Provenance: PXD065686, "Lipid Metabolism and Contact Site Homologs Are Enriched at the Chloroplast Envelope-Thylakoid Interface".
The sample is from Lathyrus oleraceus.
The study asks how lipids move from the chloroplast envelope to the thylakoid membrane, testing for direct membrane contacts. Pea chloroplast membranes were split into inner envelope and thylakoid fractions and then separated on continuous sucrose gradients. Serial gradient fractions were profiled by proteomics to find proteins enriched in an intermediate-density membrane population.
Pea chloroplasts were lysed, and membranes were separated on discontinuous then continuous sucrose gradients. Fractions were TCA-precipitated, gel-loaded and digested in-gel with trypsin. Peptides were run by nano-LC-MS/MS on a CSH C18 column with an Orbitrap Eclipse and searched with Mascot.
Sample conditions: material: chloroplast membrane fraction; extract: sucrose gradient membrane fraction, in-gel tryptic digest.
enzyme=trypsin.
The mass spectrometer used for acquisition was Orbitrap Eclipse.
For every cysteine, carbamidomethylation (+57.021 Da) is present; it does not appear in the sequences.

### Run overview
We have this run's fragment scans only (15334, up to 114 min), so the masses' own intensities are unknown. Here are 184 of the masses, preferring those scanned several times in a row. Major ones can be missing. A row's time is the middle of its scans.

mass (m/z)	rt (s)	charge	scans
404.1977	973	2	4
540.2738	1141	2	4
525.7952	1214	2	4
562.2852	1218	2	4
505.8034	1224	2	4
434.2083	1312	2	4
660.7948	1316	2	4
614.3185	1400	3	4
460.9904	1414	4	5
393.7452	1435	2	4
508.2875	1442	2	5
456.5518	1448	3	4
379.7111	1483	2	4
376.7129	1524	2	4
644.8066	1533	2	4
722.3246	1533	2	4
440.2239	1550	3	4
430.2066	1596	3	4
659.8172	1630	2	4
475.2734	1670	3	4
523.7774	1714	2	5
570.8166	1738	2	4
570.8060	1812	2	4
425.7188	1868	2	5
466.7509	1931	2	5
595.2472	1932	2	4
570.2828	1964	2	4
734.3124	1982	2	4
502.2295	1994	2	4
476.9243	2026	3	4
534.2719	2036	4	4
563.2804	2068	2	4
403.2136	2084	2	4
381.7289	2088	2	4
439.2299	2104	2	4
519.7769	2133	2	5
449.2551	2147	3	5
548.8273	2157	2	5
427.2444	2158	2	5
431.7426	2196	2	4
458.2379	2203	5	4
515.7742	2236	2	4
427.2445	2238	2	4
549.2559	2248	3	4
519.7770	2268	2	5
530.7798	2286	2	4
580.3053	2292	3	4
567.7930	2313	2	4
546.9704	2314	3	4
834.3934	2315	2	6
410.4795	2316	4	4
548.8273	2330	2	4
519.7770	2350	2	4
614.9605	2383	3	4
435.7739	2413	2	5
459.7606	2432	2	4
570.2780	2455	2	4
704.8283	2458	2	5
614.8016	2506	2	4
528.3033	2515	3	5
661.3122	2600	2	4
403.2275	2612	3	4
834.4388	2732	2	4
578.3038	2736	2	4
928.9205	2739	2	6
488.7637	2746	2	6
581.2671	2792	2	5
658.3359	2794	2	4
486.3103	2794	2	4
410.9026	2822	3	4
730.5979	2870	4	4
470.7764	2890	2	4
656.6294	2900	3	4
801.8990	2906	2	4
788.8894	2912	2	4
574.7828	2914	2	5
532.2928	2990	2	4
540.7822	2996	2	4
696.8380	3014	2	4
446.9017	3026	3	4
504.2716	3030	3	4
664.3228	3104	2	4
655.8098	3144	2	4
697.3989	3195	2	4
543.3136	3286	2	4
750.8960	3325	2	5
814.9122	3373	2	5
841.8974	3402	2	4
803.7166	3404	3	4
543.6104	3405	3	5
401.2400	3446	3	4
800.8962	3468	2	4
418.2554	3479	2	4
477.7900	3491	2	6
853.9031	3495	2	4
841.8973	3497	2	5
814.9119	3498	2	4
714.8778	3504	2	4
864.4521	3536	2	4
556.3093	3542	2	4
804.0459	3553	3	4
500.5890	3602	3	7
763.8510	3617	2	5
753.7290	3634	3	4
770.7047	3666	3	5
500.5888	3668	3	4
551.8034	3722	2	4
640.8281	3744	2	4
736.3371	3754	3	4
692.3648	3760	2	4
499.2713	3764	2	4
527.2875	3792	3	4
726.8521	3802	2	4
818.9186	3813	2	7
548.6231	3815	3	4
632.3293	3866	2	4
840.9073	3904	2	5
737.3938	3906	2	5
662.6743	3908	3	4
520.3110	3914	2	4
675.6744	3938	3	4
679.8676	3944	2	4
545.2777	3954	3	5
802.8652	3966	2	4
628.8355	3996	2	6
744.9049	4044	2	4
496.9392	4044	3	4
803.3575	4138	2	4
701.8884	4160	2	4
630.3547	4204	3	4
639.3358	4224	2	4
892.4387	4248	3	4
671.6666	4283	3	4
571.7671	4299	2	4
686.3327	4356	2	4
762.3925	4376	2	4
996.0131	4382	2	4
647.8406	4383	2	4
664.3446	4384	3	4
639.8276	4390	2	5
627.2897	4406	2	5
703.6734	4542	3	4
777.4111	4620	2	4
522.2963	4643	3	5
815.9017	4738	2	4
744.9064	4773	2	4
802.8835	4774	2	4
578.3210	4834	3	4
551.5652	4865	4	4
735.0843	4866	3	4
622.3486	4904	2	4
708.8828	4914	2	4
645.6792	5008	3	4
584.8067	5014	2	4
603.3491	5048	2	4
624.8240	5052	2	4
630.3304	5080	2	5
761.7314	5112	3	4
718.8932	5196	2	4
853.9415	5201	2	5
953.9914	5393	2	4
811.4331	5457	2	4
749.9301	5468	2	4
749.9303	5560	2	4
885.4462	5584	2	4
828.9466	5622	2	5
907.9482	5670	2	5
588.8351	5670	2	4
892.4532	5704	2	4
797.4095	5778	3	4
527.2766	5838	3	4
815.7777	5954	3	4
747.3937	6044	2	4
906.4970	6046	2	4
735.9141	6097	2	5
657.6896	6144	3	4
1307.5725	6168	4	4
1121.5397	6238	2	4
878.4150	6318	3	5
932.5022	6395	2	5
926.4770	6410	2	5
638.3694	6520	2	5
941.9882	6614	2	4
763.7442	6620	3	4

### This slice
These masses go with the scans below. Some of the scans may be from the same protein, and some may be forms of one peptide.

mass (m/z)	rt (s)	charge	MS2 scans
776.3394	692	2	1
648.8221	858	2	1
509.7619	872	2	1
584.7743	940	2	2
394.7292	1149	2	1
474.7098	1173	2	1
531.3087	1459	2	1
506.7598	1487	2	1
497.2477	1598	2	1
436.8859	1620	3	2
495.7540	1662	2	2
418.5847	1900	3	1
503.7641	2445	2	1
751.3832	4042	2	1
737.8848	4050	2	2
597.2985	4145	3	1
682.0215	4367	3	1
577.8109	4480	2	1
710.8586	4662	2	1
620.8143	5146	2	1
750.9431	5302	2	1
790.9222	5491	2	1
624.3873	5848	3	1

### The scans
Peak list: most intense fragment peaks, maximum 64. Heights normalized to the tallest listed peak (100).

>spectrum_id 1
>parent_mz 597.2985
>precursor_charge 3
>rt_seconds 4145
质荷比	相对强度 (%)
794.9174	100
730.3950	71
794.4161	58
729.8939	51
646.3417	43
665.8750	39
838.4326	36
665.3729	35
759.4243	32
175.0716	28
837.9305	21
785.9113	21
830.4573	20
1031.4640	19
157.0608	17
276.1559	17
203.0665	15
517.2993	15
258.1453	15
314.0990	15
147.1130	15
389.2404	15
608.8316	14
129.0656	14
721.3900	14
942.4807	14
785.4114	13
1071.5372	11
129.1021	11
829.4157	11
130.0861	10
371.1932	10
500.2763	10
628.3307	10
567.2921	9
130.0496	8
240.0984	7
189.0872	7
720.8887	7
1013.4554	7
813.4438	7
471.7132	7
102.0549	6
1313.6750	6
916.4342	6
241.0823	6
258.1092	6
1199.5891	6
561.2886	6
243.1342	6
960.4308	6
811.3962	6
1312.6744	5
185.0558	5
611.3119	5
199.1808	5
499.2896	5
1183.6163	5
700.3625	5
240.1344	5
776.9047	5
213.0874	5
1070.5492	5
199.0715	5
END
Peaks accounted for:
y1 +K: 147.11
y2 +E: 276.16
y3 +L: 389.24
y4 +Q: 517.30
y5 +E: 646.34
y6 +I: 759.42
y7 +A: 830.46
y10++ +RET: 608.83
y11++ +L: 665.37
y12++ +E: 729.89
y13++ +E: 794.42
y14++ +S: 837.93
b2 +N[+0.9840]S: 203.07
b8: 960.43
b9 +A: 1031.46
y1-H2O: 129.10
y1-NH3: 130.09
y2-H2O: 258.15
y4-H2O: 499.29
y4-NH3: 500.28
y5-H2O: 628.33
y7-NH3: 813.44
y12-H2O++: 720.89
y13-H2O++: 785.41
y14-NH3++: 829.42
b2-H2O: 185.06
b3-H2O: 314.10
b8-H2O++: 471.71
b9-H2O: 1013.46
a2: 175.07
int EQ-H2O: 240.10
int EL: 243.13
int EQ: 258.11
int IEQ: 371.19
imm. E: 102.05
y11++ iso1: 665.88
y12++ iso1: 730.40
y13-H2O++ iso1: 785.91
y13++ iso1: 794.92
y14++ iso1: 838.43
Shortlist:
  N[+0.9840]SEELRETAIEQLEK, 99%
From: ATP synthase subunit b, chloroplastic (atpF, P08214)

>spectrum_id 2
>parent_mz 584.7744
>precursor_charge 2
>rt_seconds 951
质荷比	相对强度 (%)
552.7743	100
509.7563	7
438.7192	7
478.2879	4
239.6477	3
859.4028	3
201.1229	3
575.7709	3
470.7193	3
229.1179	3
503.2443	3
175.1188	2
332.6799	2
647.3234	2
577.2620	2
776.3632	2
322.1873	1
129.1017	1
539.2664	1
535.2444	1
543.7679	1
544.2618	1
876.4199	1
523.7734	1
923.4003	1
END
Peaks accounted for:
y1 +R: 175.12
y2 +F: 322.19
y3 +R: 478.29
y5++ +AD: 332.68
y7++ +M[+15.9949]E: 470.72
y8++ +E: 535.24
b2 +VE: 229.12
y5-NH3: 647.32
y6-NH3: 776.36
y7-NH3: 923.40
y7-CH4SO++: 438.72
y8-CH4SO++: 503.24
a2: 201.12
precursor-CH4SO++: 552.77
precursor-H2O++: 575.77
Shortlist:
  VEM[+15.9949]EADRFR, 99%
From: ATP synthase subunit b, chloroplastic (atpF, P08214)

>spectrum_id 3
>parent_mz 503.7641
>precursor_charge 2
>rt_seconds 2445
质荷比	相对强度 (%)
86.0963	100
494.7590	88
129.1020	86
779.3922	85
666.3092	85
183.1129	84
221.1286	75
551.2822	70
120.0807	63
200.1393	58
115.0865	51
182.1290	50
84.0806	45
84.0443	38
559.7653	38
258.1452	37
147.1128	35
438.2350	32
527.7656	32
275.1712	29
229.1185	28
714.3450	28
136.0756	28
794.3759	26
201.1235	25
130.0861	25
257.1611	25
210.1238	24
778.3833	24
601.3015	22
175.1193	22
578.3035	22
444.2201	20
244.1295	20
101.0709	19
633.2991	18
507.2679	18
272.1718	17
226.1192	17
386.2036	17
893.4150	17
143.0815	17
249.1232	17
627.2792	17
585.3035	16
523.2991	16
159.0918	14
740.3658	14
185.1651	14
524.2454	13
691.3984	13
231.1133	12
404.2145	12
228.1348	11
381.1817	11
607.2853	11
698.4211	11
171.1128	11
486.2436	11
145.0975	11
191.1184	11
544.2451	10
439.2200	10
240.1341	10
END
Peaks accounted for:
y1 +K: 147.11
y2 +Q: 275.17
y3 +E: 404.21
y4 +F: 551.28
y5 +D: 666.31
y6 +L: 779.39
b2 +QV: 228.13
y1-H2O: 129.10
y1-NH3: 130.09
y2-H2O: 257.16
y2-NH3: 258.15
y3-H2O: 386.20
b2-H2O: 210.12
b4-H2O: 438.24
b4-NH3: 439.22
b5-H2O: 585.30
b6-H2O: 714.35
a1: 101.07
a2: 200.14
precursor-H2O++: 494.76
int LD-CO: 201.12
int LD: 229.12
imm. E-H2O: 84.04
imm. K-NH3: 84.08
imm. L/I: 86.10
imm. F: 120.08
Shortlist:
  QVLDFEQK, 99%
From: Uncharacterized protein (KIW84_074098, A0A9D4VSV0)

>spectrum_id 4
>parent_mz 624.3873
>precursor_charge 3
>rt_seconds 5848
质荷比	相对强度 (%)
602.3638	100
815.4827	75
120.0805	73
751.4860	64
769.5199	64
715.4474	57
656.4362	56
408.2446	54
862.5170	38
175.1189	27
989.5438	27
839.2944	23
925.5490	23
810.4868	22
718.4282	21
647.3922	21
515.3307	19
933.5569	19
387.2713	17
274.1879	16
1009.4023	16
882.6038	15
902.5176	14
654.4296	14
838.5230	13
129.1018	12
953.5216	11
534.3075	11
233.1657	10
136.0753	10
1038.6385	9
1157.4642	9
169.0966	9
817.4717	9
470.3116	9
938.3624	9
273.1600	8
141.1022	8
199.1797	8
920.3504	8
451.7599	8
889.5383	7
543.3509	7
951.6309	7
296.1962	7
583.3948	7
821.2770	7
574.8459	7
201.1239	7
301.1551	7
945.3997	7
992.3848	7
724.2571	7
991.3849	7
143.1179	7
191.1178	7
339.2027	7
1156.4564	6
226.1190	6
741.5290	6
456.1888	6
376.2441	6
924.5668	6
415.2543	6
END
Peaks accounted for:
y1 +R: 175.12
y2 +V: 274.19
y3 +L: 387.27
y4 +M[+15.9949]: 534.31
y5 +I: 647.39
y6 +A: 718.43
y7 +P: 815.48
y7++: 408.24
y8 +S: 902.52
y8++: 451.76
y9 +S: 989.54
b5: 543.35
b6 +I: 656.44
b7 +L: 769.52
b8 +L: 882.60
y4-CH4SO: 470.31
y5-CH4SO: 583.39
y6-CH4SO: 654.43
y7-CH4SO: 751.49
y7-CH4SO++: 376.24
y9-CH4SO: 925.55
y10-CH4SO: 1038.64
b9-H2O: 951.63
a7: 741.53
int LLST: 415.25
Shortlist:
  KLLSTILLSSPAIM[+15.9949]LVR, 99%
From: AB hydrolase-1 domain-containing protein (KIW84_052192, A0A9D4WPN5)

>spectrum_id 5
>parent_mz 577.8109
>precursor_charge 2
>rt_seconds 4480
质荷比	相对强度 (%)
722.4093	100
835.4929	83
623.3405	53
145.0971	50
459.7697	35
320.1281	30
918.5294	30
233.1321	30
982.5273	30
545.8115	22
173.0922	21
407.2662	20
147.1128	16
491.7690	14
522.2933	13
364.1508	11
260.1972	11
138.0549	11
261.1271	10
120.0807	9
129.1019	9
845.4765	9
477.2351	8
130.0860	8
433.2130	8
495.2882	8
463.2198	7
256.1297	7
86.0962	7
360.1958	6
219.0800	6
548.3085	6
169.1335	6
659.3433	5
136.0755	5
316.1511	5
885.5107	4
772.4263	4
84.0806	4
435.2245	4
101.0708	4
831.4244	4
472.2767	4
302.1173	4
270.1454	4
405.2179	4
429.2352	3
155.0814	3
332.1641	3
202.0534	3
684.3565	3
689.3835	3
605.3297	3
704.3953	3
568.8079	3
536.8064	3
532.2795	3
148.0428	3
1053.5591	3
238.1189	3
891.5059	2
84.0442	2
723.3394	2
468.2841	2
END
Peaks accounted for:
y1 +K: 147.11
y2 +L: 260.20
y3 +F: 407.27
y4 +D: 522.29
y5 +T: 623.34
y6 +V: 722.41
y7 +I: 835.49
y8 +M[+15.9949]: 982.53
y8++: 491.77
y9 +A: 1053.56
b2 +TA: 173.09
b3 +M[+15.9949]: 320.13
b4 +I: 433.21
b5 +V: 532.28
y1-H2O: 129.10
y1-NH3: 130.09
y5-H2O: 605.33
y6-H2O: 704.40
y8-CH4SO: 918.53
y8-CH4SO++: 459.77
b2-H2O: 155.08
b3-CH4SO: 256.13
b3-H2O: 302.12
b5-CH4SO: 468.28
b7-CH4SO: 684.36
b8-CH4SO: 831.42
a2: 145.10
a4: 405.22
precursor-CH4SO++: 545.81
precursor-H2O++: 568.81
int AM[+15.9949]: 219.08
int M[+15.9949]I-CO: 233.13
int M[+15.9949]I: 261.13
int VTD: 316.15
int AM[+15.9949]I: 332.16
int M[+15.9949]IV: 360.20
int TDF: 364.15
int IVTD: 429.24
int VTDF: 463.22
int TDFL: 477.24
imm. K-NH3: 84.08
imm. L/I: 86.10
imm. F: 120.08
Shortlist:
  TAM[+15.9949]IVTDFLK, 99%
From: Protein root UVB sensitive 2 (KIW84_032055, A0A9D5B1Q2)

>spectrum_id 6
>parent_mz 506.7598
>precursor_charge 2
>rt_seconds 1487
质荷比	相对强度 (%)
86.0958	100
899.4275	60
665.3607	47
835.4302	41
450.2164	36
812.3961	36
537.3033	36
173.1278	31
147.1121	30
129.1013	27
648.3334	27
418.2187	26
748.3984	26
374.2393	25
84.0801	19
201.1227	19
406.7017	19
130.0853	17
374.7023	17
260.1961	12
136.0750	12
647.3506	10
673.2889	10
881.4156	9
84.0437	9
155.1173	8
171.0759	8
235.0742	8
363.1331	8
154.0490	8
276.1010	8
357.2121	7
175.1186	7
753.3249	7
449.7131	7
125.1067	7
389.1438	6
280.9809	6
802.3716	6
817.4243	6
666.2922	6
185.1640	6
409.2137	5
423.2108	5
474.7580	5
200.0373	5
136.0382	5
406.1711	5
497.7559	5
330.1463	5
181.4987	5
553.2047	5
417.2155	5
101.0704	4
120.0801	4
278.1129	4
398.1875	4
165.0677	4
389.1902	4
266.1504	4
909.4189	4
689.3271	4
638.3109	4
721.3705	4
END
Peaks accounted for:
y1 +K: 147.11
y2 +L: 260.20
y3 +N: 374.24
y4 +Y: 537.30
y5 +Q: 665.36
y6 +M[+15.9949]: 812.40
y6++: 406.70
y7 +S: 899.43
y7++: 450.22
b2 +LS: 201.12
b6: 753.32
y1-H2O: 129.10
y1-NH3: 130.09
y3-NH3: 357.21
y5-NH3: 648.33
y6-CH4SO: 748.40
y6-CH4SO++: 374.70
y6-NH3++: 398.19
y7-CH4SO: 835.43
y7-H2O: 881.42
y7-CH4SO++: 418.22
b3-H2O: 330.15
b6-CH4SO: 689.33
a2: 173.13
precursor-CH4SO++: 474.76
precursor-H2O++: 497.76
int SM[+15.9949]: 235.07
int M[+15.9949]Q: 276.10
int YN: 278.11
int SM[+15.9949]Q: 363.13
int QYN: 406.17
int M[+15.9949]QYN: 553.20
imm. Q-NH3: 84.04
imm. K-NH3: 84.08
imm. L/I: 86.10
imm. Q: 101.07
imm. Y: 136.08
Shortlist:
  LSM[+15.9949]QYNLK, 99%
From: Uncharacterized protein (KIW84_010165, A0A9D4YJA7)

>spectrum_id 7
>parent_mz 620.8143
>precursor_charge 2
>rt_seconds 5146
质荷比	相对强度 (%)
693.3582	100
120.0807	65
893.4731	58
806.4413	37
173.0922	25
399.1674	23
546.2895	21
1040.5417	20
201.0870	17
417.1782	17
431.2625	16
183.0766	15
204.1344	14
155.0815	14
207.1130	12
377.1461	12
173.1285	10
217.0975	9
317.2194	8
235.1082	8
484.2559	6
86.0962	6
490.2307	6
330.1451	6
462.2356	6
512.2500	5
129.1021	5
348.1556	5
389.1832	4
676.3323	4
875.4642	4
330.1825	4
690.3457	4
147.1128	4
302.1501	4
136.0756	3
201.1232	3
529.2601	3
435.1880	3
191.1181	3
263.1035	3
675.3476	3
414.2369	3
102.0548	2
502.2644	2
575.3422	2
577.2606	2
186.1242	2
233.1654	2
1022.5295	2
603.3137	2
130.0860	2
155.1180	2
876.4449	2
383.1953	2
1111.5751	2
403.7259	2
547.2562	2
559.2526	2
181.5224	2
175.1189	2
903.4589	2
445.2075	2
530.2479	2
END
Peaks accounted for:
y1 +K: 147.11
y2 +G: 204.13
y3 +L: 317.22
y4 +N: 431.26
y5 +D: 546.29
y6 +F: 693.36
y7 +I: 806.44
y7++: 403.73
y8 +S: 893.47
y9 +F: 1040.54
y10 +A: 1111.58
b2 +EA: 201.09
b3 +F: 348.16
b4 +S: 435.19
y1-H2O: 129.10
y1-NH3: 130.09
y2-H2O: 186.12
y4-NH3: 414.24
y5-NH3: 529.26
y6-H2O: 675.35
y6-NH3: 676.33
y8-H2O: 875.46
y8-NH3: 876.44
y9-H2O: 1022.53
b2-H2O: 183.08
b3-H2O: 330.15
b4-H2O: 417.18
a1: 102.05
a2: 173.09
int SI-CO: 173.13
int SI: 201.12
int FS-CO: 207.11
int FS-H2O: 217.10
int FS: 235.11
int FD: 263.10
int FDN: 377.15
int IFDN: 490.23
imm. L/I: 86.10
imm. F: 120.08
Shortlist:
  EAFSIFDNLGK, 99%
From: Uncharacterized protein (KIW84_010165, A0A9D4YJA7)

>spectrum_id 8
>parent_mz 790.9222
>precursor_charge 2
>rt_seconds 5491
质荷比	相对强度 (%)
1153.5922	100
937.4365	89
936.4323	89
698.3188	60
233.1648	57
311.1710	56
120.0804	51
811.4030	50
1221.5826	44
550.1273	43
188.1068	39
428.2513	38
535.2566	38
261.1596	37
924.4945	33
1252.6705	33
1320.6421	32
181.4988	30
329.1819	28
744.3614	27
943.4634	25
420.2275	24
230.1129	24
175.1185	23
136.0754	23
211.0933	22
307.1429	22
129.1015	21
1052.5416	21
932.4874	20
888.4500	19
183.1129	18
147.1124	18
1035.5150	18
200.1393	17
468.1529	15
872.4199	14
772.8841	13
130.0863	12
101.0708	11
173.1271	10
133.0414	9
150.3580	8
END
Peaks accounted for:
y1 +K: 147.11
y2 +C: 307.14
y3 +L: 420.23
y4 +D: 535.26
y5 +Y: 698.32
y6 +L: 811.40
y7 +L: 924.49
y8 +Q: 1052.54
y9 +T: 1153.59
y10 +V: 1252.67
b3 +VTQ: 329.18
b4 +V: 428.25
y1-H2O: 129.10
y1-NH3: 130.09
y8-NH3: 1035.52
b2-H2O: 183.11
b3-H2O: 311.17
a2: 173.13
int TQ: 230.11
imm. Q: 101.07
imm. C(cam): 133.04
imm. Y: 136.08
Shortlist:
  VTQVTQLLYDLCK, 99%
From: Uncharacterized protein (KIW84_010165, A0A9D4YJA7)

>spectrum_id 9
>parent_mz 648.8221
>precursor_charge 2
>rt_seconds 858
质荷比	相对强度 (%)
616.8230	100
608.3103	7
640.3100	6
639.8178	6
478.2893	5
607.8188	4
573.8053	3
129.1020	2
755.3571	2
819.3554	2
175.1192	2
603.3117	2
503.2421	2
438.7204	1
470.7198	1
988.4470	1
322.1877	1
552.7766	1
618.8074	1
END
Relative to scan 2, this peptide measures about 128.10 Da heavier. Recurring here: scan 2's y1, y2, y3 and y7++.
Peaks accounted for:
y1 +R: 175.12
y2 +F: 322.19
y3 +R: 478.29
y7++: 470.72
b7: 819.36
y7-CH4SO++: 438.72
b7-CH4SO: 755.36
precursor-CH4SO++: 616.82
precursor-H2O++: 639.82
precursor-NH3++: 640.31
Shortlist:
  KVEM[+15.9949]EADRFR, 90%
From: ATP synthase subunit b, chloroplastic (atpF, P08214)

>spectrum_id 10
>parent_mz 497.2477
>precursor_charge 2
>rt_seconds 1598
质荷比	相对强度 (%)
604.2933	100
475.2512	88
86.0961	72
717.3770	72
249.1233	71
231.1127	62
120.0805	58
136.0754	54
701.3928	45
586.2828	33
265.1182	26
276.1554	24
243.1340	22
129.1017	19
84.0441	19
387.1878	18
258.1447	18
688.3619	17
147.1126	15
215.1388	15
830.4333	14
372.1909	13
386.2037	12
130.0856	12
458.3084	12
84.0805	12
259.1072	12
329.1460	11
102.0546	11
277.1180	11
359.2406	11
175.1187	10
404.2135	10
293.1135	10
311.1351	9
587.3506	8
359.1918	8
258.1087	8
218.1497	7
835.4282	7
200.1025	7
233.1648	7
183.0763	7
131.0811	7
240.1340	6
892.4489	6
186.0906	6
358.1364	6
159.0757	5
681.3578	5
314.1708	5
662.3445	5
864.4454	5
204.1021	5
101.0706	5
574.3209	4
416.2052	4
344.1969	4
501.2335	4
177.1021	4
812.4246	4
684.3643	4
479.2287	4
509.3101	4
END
Peaks accounted for:
y1 +K: 147.11
y2 +E: 276.16
y3 +Q: 404.21
y4 +A: 475.25
y5 +E: 604.29
y6 +L: 717.38
y6++: 359.19
y7 +F: 864.45
b2 +EF: 277.12
y1-H2O: 129.10
y1-NH3: 130.09
y2-H2O: 258.14
y3-H2O: 386.20
y3-NH3: 387.19
y5-H2O: 586.28
b2-H2O: 259.11
b3-H2O: 372.19
b4-H2O: 501.23
a1: 102.05
a2: 249.12
int AQ: 200.10
int LE-CO: 215.14
int LE: 243.13
int QE: 258.11
int EAQ-H2O: 311.14
int LEA: 314.17
int EAQ: 329.15
imm. E-H2O: 84.04
imm. K-NH3: 84.08
imm. L/I: 86.10
imm. Q: 101.07
imm. F: 120.08
Shortlist:
  EFLEAQEK, 99%
From: Uncharacterized protein (KIW84_074098, A0A9D4VSV0)

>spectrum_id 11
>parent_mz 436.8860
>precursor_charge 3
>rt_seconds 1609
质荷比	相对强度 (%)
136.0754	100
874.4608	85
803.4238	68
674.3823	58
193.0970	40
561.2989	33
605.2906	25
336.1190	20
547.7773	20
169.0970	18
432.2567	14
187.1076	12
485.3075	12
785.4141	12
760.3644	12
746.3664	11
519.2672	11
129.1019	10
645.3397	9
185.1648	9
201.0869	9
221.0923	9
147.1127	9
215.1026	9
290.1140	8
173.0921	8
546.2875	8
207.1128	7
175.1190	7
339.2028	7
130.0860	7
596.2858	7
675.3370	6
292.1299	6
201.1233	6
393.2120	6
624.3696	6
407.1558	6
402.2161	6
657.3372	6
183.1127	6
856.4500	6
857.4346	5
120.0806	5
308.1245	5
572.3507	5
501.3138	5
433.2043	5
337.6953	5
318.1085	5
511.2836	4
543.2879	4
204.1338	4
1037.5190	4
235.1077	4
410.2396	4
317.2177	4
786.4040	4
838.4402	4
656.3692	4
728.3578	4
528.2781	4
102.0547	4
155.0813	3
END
Peaks accounted for:
y1 +K: 147.11
y3 +RE: 432.26
y4 +E: 561.30
y5 +I: 674.38
y5++: 337.70
y6 +E: 803.42
y6++: 402.22
y7 +A: 874.46
y8 +Y: 1037.52
y8++: 519.27
y9++ +G: 547.78
y10++ +N[+0.9840]: 605.29
b2 +VN[+0.9840]: 215.10
y1-H2O: 129.10
y1-NH3: 130.09
y4-H2O: 543.29
y5-H2O: 656.37
y6-H2O: 785.41
y6-NH3: 786.40
y6-H2O++: 393.21
y7-H2O: 856.45
y7-NH3: 857.43
y10-H2O++: 596.29
a2: 187.11
int AE-CO: 173.09
int GY-CO: 193.10
int AE: 201.09
int YA-CO: 207.11
int GY: 221.09
int YA: 235.11
int GYA: 292.13
int N[+0.9840]GY: 336.12
int N[+0.9840]GYA: 407.16
int EIER: 528.28
imm. E: 102.05
imm. Y: 136.08
Shortlist:
  VN[+0.9840]GYAEIEREK, 99%
From: ATP synthase subunit b, chloroplastic (atpF, P08214)

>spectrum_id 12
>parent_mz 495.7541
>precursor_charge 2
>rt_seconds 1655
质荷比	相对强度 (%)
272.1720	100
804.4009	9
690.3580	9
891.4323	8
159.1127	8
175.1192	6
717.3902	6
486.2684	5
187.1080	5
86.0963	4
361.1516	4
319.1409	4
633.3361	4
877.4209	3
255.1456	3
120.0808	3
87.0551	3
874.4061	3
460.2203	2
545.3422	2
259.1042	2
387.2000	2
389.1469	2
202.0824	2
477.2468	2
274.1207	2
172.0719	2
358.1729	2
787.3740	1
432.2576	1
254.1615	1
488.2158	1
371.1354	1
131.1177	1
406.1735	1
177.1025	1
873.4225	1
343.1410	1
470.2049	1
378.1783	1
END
Peaks accounted for:
y1 +R: 175.12
y4 +AVS: 432.26
y5 +I: 545.34
y7 +GD: 717.39
y8 +C: 877.42
b2 +IC: 274.12
imm. L/I: 86.10
Shortlist:
  ICGDIAVSR, 90%
From: protein-serine/threonine phosphatase (KIW84_052355, A0A9D5AF47)

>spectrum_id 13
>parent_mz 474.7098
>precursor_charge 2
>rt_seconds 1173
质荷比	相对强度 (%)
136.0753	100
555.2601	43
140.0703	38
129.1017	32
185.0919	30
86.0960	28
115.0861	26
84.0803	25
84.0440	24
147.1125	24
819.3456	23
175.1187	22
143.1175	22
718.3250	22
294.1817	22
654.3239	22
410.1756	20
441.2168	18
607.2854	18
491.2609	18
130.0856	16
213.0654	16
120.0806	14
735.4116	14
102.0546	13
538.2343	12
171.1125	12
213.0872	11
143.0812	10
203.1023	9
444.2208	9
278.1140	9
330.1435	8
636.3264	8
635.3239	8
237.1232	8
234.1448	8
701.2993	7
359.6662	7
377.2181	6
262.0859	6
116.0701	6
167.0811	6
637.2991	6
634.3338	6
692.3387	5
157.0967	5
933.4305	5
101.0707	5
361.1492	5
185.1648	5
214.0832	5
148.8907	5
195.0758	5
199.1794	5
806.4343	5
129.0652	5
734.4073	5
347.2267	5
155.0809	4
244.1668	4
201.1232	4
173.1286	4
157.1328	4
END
Peaks accounted for:
y1 +K: 147.11
y2 +F: 294.18
y3 +M[+15.9949]: 441.22
y4 +N: 555.26
y5 +Y: 718.33
y5++: 359.67
y1-H2O: 129.10
y1-NH3: 130.09
y3-CH4SO: 377.22
y4-CH4SO: 491.26
y4-NH3: 538.23
y5-CH4SO: 654.32
y5-NH3: 701.30
b2-H2O: 213.09
a1: 102.05
a2: 203.10
imm. E-H2O: 84.04
imm. K-NH3: 84.08
imm. F: 120.08
imm. Y: 136.08
Shortlist:
  ETYNM[+15.9949]FK, 99%
From: Uncharacterized protein (KIW84_064100, A0A9D4WBP2)

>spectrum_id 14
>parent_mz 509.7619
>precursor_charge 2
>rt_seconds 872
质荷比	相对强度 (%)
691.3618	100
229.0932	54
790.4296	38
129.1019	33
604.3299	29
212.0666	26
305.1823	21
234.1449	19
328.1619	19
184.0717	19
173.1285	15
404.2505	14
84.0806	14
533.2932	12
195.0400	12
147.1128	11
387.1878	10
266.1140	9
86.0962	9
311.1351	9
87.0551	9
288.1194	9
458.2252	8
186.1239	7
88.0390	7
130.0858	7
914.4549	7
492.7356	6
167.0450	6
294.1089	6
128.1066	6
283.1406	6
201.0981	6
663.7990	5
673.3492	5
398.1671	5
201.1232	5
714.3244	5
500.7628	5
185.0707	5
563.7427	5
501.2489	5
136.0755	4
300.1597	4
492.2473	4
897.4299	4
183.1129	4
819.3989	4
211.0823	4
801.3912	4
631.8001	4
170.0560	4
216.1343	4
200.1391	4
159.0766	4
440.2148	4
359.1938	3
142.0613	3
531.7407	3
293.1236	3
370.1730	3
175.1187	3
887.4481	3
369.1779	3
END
Peaks accounted for:
y1 +K: 147.11
y2 +S: 234.14
y3 +A: 305.18
y4 +V: 404.25
y5 +E: 533.29
y6 +A: 604.33
y7 +S: 691.36
y8 +V: 790.43
b2 +NN: 229.09
b3 +V: 328.16
y1-H2O: 129.10
y1-NH3: 130.09
y2-H2O: 216.13
y7-H2O: 673.35
y9-NH3: 887.45
b2-H2O: 211.08
b2-NH3: 212.07
b3-NH3: 311.14
b4-NH3: 398.17
a1: 87.06
a2: 201.10
precursor-NH3++: 501.25
int SA: 159.08
int SAE: 288.12
int VSAE: 387.19
imm. K-NH3: 84.08
Shortlist:
  NNVSAEVASK, 99%
From: Triosephosphate isomerase, chloroplastic (KIW84_031555, A0A9D5B0R7)

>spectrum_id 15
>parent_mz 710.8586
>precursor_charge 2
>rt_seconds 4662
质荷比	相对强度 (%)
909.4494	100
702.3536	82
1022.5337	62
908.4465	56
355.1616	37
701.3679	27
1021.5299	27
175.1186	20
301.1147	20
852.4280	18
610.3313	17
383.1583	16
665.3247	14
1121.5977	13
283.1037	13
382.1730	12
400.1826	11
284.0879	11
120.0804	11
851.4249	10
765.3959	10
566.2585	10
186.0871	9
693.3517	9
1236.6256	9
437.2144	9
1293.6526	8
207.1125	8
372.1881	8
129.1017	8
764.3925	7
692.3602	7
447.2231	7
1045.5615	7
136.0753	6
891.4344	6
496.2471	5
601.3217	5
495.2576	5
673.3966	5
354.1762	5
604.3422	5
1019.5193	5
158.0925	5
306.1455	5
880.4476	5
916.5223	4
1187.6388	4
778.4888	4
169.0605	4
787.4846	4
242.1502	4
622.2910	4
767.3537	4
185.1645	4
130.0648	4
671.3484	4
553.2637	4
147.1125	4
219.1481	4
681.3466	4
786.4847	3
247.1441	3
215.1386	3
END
Peaks accounted for:
y1 +R: 175.12
y3 +FD: 437.21
y4 +E: 566.26
y5 +V: 665.32
y6 +V: 764.39
y7 +S: 851.42
y8 +G: 908.45
y9 +L: 1021.53
b2 +QG: 186.09
b3 +D: 301.11
b4 +V: 400.18
b2-NH3: 169.06
b3-H2O: 283.10
b3-NH3: 284.09
b4-H2O: 382.17
b4-NH3: 383.16
b5-H2O: 495.26
b6-NH3: 553.26
a2: 158.09
a4: 372.19
imm. F: 120.08
Shortlist:
  QGDVLGSVVEFDR, 99%
From: Uncharacterized protein (KIW84_064100, A0A9D4WBP2)

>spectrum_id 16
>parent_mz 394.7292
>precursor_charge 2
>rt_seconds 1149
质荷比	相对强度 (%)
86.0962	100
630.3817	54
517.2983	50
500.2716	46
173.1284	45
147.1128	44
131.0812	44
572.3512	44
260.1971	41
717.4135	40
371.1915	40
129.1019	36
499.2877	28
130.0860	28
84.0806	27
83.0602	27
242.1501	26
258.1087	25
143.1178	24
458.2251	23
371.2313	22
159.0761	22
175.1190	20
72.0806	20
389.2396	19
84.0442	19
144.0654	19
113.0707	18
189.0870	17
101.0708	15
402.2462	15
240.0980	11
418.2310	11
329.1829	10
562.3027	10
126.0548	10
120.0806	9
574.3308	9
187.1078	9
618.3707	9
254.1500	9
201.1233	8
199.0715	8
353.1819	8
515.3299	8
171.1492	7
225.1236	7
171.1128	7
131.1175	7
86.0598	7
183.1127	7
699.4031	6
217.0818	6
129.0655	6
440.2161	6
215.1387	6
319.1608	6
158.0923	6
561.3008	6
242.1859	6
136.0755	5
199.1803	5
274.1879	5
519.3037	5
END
Peaks accounted for:
y1 +K: 147.11
y2 +I: 260.20
y3 +E: 389.24
y4 +Q: 517.30
y5 +L: 630.38
y6 +S: 717.41
b2 +AS: 159.08
y1-H2O: 129.10
y1-NH3: 130.09
y2-H2O: 242.19
y3-H2O: 371.23
y4-H2O: 499.29
y4-NH3: 500.27
y6-H2O: 699.40
b3-H2O: 254.15
a2: 131.08
int SL-CO: 173.13
int SL-H2O: 183.11
int SL: 201.12
int QE-H2O: 240.10
int LQ: 242.15
int QE: 258.11
int SLQ: 329.18
int LQE-H2O: 353.18
int LQE: 371.19
int SLQE: 458.23
imm. E-H2O: 84.04
imm. K-NH3: 84.08
imm. L/I: 86.10
imm. Q: 101.07
Shortlist:
  ASLQEIK, 99%
From: protein-serine/threonine phosphatase (KIW84_052355, A0A9D5AF47)

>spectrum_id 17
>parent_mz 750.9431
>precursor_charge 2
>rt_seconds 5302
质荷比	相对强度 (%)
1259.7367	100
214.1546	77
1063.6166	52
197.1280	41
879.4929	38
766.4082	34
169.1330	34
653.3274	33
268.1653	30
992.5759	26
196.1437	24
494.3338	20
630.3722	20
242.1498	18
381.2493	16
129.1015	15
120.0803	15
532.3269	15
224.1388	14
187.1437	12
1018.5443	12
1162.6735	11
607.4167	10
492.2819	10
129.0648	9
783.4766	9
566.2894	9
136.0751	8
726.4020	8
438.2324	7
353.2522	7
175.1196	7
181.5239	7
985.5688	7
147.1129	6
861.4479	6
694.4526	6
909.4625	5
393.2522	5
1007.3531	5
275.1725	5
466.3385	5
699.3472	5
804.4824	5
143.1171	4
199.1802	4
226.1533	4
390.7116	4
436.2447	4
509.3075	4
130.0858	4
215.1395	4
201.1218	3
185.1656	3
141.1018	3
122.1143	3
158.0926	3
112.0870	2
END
Peaks accounted for:
y1 +K: 147.11
y2 +Q: 275.17
y3 +Y: 438.23
y4 +Q: 566.29
y5 +S: 653.33
y6 +I: 766.41
y7 +L: 879.49
y8 +L: 992.58
y9 +A: 1063.62
y10 +V: 1162.67
y11 +P: 1259.74
y11++: 630.37
b2 +QI: 242.15
b5 +PVA: 509.31
y1-H2O: 129.10
y1-NH3: 130.09
b2-H2O: 224.14
b5-NH3: 492.28
a2: 214.15
int PV-CO: 169.13
int PV: 197.13
int IS: 201.12
int PVA: 268.17
int IPVA: 381.25
int PVALL: 494.33
int PVALLI: 607.42
imm. Y: 136.08
Shortlist:
  QIPVALLISQYQK, 99%
From: Peptidase M3A/M3B catalytic domain-containing protein (KIW84_052828, A0A9D5AHY9)

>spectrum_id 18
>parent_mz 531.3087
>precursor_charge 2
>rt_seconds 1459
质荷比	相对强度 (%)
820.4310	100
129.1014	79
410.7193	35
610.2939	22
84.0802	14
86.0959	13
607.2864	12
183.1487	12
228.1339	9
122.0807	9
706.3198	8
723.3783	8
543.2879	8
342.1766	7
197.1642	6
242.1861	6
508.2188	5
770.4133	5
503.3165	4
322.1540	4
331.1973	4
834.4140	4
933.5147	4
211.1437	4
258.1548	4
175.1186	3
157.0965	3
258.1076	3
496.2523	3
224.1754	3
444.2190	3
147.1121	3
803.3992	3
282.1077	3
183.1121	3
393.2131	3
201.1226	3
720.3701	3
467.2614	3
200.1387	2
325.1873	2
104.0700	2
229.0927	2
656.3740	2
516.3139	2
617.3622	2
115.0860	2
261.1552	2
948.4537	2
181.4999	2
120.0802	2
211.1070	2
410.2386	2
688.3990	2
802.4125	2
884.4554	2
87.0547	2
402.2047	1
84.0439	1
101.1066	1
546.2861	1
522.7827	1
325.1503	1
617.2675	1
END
Peaks accounted for:
y1 +R: 175.12
y4 +YAS: 496.25
y5 +N: 610.29
y6 +I: 723.38
y7 +P: 820.43
y7++: 410.72
y8 +I: 933.51
y8++: 467.26
b2 +KI: 242.19
y7-NH3: 803.40
y7-NH3++: 402.20
b2-H2O: 224.18
a1: 101.11
int IP-CO: 183.15
int IN-CO: 200.14
int IP: 211.14
int IN: 228.13
int PIN: 325.19
imm. K-NH3: 84.08
imm. L/I: 86.10
imm. N: 87.05
Shortlist:
  KIPINYASR, 99%
From: Preprotein translocase subunit SECY, chloroplastic (SECY, Q9XQU4)

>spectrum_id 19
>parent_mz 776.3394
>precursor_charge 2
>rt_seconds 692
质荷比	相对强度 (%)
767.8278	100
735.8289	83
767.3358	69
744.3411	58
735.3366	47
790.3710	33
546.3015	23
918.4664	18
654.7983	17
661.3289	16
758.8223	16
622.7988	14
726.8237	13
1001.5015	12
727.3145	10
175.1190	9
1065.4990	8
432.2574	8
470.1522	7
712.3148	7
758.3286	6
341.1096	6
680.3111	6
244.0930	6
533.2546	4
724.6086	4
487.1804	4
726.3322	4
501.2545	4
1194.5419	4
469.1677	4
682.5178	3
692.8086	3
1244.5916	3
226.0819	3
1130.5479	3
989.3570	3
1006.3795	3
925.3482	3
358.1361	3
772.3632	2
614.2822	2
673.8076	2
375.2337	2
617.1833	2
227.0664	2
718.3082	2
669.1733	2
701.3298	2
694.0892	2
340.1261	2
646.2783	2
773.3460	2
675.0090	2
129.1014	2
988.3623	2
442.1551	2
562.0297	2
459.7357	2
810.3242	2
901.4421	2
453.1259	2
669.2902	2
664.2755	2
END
Peaks accounted for:
y1 +R: 175.12
y3 +SI: 375.23
y4 +G: 432.26
y5 +N: 546.30
y6 +D: 661.33
y7 +E: 790.37
y8 +K: 918.47
y8++: 459.74
y9 +M[+15.9949]: 1065.50
y9++: 533.25
y10 +E: 1194.54
y11++ +N: 654.80
y12++ +D: 712.31
b2 +QD: 244.09
b3 +N: 358.14
b4 +E: 487.18
b8: 1006.38
y7-H2O: 772.36
y7-NH3: 773.35
y8-NH3: 901.44
y9-CH4SO: 1001.50
y9-CH4SO++: 501.25
y10-CH4SO: 1130.55
y11-CH4SO: 1244.59
y11-CH4SO++: 622.80
y11-NH3++: 646.28
y12-CH4SO++: 680.31
b2-H2O: 226.08
b2-NH3: 227.07
b3-H2O: 340.13
b3-NH3: 341.11
b4-H2O: 469.17
b4-NH3: 470.15
b5-NH3: 617.18
b8-H2O: 988.36
b8-NH3: 989.36
precursor-CH4SO++: 744.34
precursor-H2O++: 767.34
precursor-NH3++: 767.83
Shortlist:
  QDNEM[+15.9949]KEDNGSIR, 99%
From: AB hydrolase-1 domain-containing protein (KIW84_052192, A0A9D4WPN5)

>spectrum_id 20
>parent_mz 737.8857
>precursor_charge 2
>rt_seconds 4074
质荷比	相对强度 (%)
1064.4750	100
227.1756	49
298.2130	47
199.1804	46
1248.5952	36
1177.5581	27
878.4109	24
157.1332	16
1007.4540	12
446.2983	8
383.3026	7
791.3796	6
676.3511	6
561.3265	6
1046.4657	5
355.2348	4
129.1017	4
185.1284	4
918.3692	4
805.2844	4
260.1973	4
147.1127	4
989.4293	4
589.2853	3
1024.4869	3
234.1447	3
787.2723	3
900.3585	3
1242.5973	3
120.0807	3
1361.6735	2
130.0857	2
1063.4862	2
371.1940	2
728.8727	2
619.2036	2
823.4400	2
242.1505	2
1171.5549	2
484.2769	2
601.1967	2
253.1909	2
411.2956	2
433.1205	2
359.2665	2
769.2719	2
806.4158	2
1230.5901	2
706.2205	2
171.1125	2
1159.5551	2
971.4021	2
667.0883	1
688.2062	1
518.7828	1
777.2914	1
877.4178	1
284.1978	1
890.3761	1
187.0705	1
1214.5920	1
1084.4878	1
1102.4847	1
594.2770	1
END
Peaks accounted for: -
Shortlist: not identified
Some peaks fit a peptide that may have been co-isolated: ILAIGESDDNSVIK (2+), giving y1 147.11, b2 227.18, y2 260.20, b3 298.21, y3 359.27, b4 411.30, y4 446.30, y10 1063.49, b12 1214.59

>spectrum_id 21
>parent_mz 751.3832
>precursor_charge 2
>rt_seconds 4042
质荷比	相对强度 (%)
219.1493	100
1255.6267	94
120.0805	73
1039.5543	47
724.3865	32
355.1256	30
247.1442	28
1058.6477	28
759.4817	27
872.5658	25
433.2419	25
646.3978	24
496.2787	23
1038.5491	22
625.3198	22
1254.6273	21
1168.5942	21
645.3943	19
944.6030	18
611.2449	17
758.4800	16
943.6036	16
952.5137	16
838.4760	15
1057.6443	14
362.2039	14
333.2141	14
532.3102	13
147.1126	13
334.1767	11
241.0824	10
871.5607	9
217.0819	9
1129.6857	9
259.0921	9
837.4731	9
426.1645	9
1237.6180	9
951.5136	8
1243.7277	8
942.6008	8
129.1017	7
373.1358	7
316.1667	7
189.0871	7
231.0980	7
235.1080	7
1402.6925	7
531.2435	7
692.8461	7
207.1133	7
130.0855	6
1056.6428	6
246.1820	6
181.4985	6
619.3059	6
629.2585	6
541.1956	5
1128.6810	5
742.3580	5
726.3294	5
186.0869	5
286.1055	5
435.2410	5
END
Peaks accounted for:
y1 +K: 147.11
y2 +V: 246.18
y3 +S: 333.21
y4 +Y: 496.28
y5 +E: 625.32
y6 +V: 724.39
y7 +I: 837.47
y8 +N: 951.51
y9 +S: 1038.55
y11 +SE: 1254.63
b2 +VF: 247.14
b3 +S: 334.18
y1-H2O: 129.10
y1-NH3: 130.09
y11-NH3++: 619.31
b3-H2O: 316.17
a2: 219.15
imm. F: 120.08
y7 iso1: 838.48
y8 iso1: 952.51
y9 iso1: 1039.55
y11 iso1: 1255.63
Shortlist:
  VFSESNIVEYSVK selected as M+1, 99%
From: NTF2-like domain-containing protein (KIW84_064664, A0A9D4WEY6)

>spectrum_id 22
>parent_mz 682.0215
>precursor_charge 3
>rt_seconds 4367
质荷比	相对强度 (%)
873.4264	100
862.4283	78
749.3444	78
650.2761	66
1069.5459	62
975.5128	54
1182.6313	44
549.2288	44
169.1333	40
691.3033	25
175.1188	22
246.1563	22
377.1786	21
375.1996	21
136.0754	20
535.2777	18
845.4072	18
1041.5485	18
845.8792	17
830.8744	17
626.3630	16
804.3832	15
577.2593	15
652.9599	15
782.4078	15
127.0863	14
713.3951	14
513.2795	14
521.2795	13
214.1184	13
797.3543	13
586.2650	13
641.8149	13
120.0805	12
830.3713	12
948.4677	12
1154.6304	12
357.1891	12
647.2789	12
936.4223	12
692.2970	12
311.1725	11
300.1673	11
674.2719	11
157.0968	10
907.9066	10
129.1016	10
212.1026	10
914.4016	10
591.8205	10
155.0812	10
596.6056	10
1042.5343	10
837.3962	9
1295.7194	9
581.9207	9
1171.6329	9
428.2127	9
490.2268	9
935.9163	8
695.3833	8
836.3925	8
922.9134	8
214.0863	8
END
Peaks accounted for:
y1 +R: 175.12
y3 +SD: 377.18
y5 +GD: 549.23
y6 +T: 650.28
y7 +V: 749.34
y8 +I: 862.43
y9 +L: 975.51
y11 +PV: 1171.63
b4: 513.28
b5 +I: 626.36
b6 +S: 713.40
b7 +C: 873.43
b9 +PV: 1069.55
b9++: 535.28
b10 +L: 1182.63
b10++: 591.82
b11 +I: 1295.72
y8-NH3: 845.41
b2-NH3++: 127.09
b6-H2O: 695.38
b7-H2O++: 428.21
a9: 1041.55
a10: 1154.63
Shortlist:
  RLNEISCPVLIVTGDSDR, 99%
From: AB hydrolase-1 domain-containing protein (KIW84_052192, A0A9D4WPN5)

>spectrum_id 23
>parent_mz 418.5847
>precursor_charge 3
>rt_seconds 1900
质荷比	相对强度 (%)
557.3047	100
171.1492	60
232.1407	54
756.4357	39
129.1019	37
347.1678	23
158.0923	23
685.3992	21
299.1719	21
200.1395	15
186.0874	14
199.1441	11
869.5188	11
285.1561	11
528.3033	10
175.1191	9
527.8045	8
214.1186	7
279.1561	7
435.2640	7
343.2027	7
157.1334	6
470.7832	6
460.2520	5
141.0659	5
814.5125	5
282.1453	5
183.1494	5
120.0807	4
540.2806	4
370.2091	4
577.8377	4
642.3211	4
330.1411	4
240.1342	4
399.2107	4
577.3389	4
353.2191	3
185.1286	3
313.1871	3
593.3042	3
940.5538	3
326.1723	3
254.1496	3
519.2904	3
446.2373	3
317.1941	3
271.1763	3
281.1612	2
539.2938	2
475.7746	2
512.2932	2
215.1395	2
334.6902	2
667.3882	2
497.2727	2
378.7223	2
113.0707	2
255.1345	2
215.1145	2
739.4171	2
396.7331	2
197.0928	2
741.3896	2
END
Peaks accounted for: -
Shortlist: no confident match
Some peaks fit a peptide that may have been co-isolated: VVNALAKPIDGR (3+), giving y1 175.12, b2 199.14, y2 232.14, b3 313.19, y3 347.17, y4 460.25, y5 557.30, y6 685.40, y7 756.44, y8 869.52, y9 940.55

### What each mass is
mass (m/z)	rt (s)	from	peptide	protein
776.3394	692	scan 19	QDNEM[+15.9949]KEDNGSIR	AB hydrolase-1 domain-containing protein (A0A9D4WPN5)
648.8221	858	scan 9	KVEM[+15.9949]EADRFR	atpF
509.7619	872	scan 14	NNVSAEVASK	Triosephosphate isomerase, chloroplastic (A0A9D5B0R7)
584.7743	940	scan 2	VEM[+15.9949]EADRFR	atpF
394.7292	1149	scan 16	ASLQEIK	protein-serine/threonine phosphatase (A0A9D5AF47)
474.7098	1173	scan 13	ETYNM[+15.9949]FK	Uncharacterized protein (A0A9D4WBP2)
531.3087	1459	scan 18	KIPINYASR	SECY
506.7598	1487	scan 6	LSM[+15.9949]QYNLK	Uncharacterized protein (A0A9D4YJA7)
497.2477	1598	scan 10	EFLEAQEK	Uncharacterized protein (A0A9D4VSV0)
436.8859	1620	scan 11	VN[+0.9840]GYAEIEREK	atpF
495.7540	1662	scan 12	ICGDIAVSR	protein-serine/threonine phosphatase (A0A9D5AF47)
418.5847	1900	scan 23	unknown	-
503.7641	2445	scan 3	QVLDFEQK	Uncharacterized protein (A0A9D4VSV0)
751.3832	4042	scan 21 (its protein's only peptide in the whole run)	VFSESNIVEYSVK selected as M+1	NTF2-like domain-containing protein (A0A9D4WEY6) (rests on one peptide)
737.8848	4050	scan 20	unknown	-
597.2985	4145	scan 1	N[+0.9840]SEELRETAIEQLEK	atpF
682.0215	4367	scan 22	RLNEISCPVLIVTGDSDR	AB hydrolase-1 domain-containing protein (A0A9D4WPN5)
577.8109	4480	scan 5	TAM[+15.9949]IVTDFLK	Protein root UVB sensitive 2 (A0A9D5B1Q2)
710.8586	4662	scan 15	QGDVLGSVVEFDR	Uncharacterized protein (A0A9D4WBP2)
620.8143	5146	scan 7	EAFSIFDNLGK	Uncharacterized protein (A0A9D4YJA7)
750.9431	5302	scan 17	QIPVALLISQYQK	Peptidase M3A/M3B catalytic domain-containing protein (A0A9D5AHY9)
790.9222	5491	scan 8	VTQVTQLLYDLCK	Uncharacterized protein (A0A9D4YJA7)
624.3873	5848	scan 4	KLLSTILLSSPAIM[+15.9949]LVR	AB hydrolase-1 domain-containing protein (A0A9D4WPN5)

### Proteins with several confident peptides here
- Scans 1, 2, 9 and 11: 4 peptides of ATP synthase subunit b, chloroplastic (atpF, P08214). These scans cover residues 55-69 and 76-96 of its 172 residues.
- Scans 3 and 10: 2 peptides of Uncharacterized protein (KIW84_074098, A0A9D4VSV0). These scans cover residues 82-89 and 1262-1269 of its 1360 residues.
- Scans 4, 19 and 22: 3 peptides of AB hydrolase-1 domain-containing protein (KIW84_052192, A0A9D4WPN5). These scans cover residues 253-265, 304-320 and 384-401 of its 462 residues.
- Scans 6, 7 and 8: 3 peptides of Uncharacterized protein (KIW84_010165, A0A9D4YJA7). These scans cover residues 101-113, 398-408 and 560-567 of its 571 residues.
- Scans 12 and 16: 2 peptides of protein-serine/threonine phosphatase (KIW84_052355, A0A9D5AF47). These scans cover residues 215-221 and 235-243 of its 398 residues.
- Scans 13 and 15: 2 peptides of Uncharacterized protein (KIW84_064100, A0A9D4WBP2). These scans cover residues 83-95 and 174-180 of its 256 residues.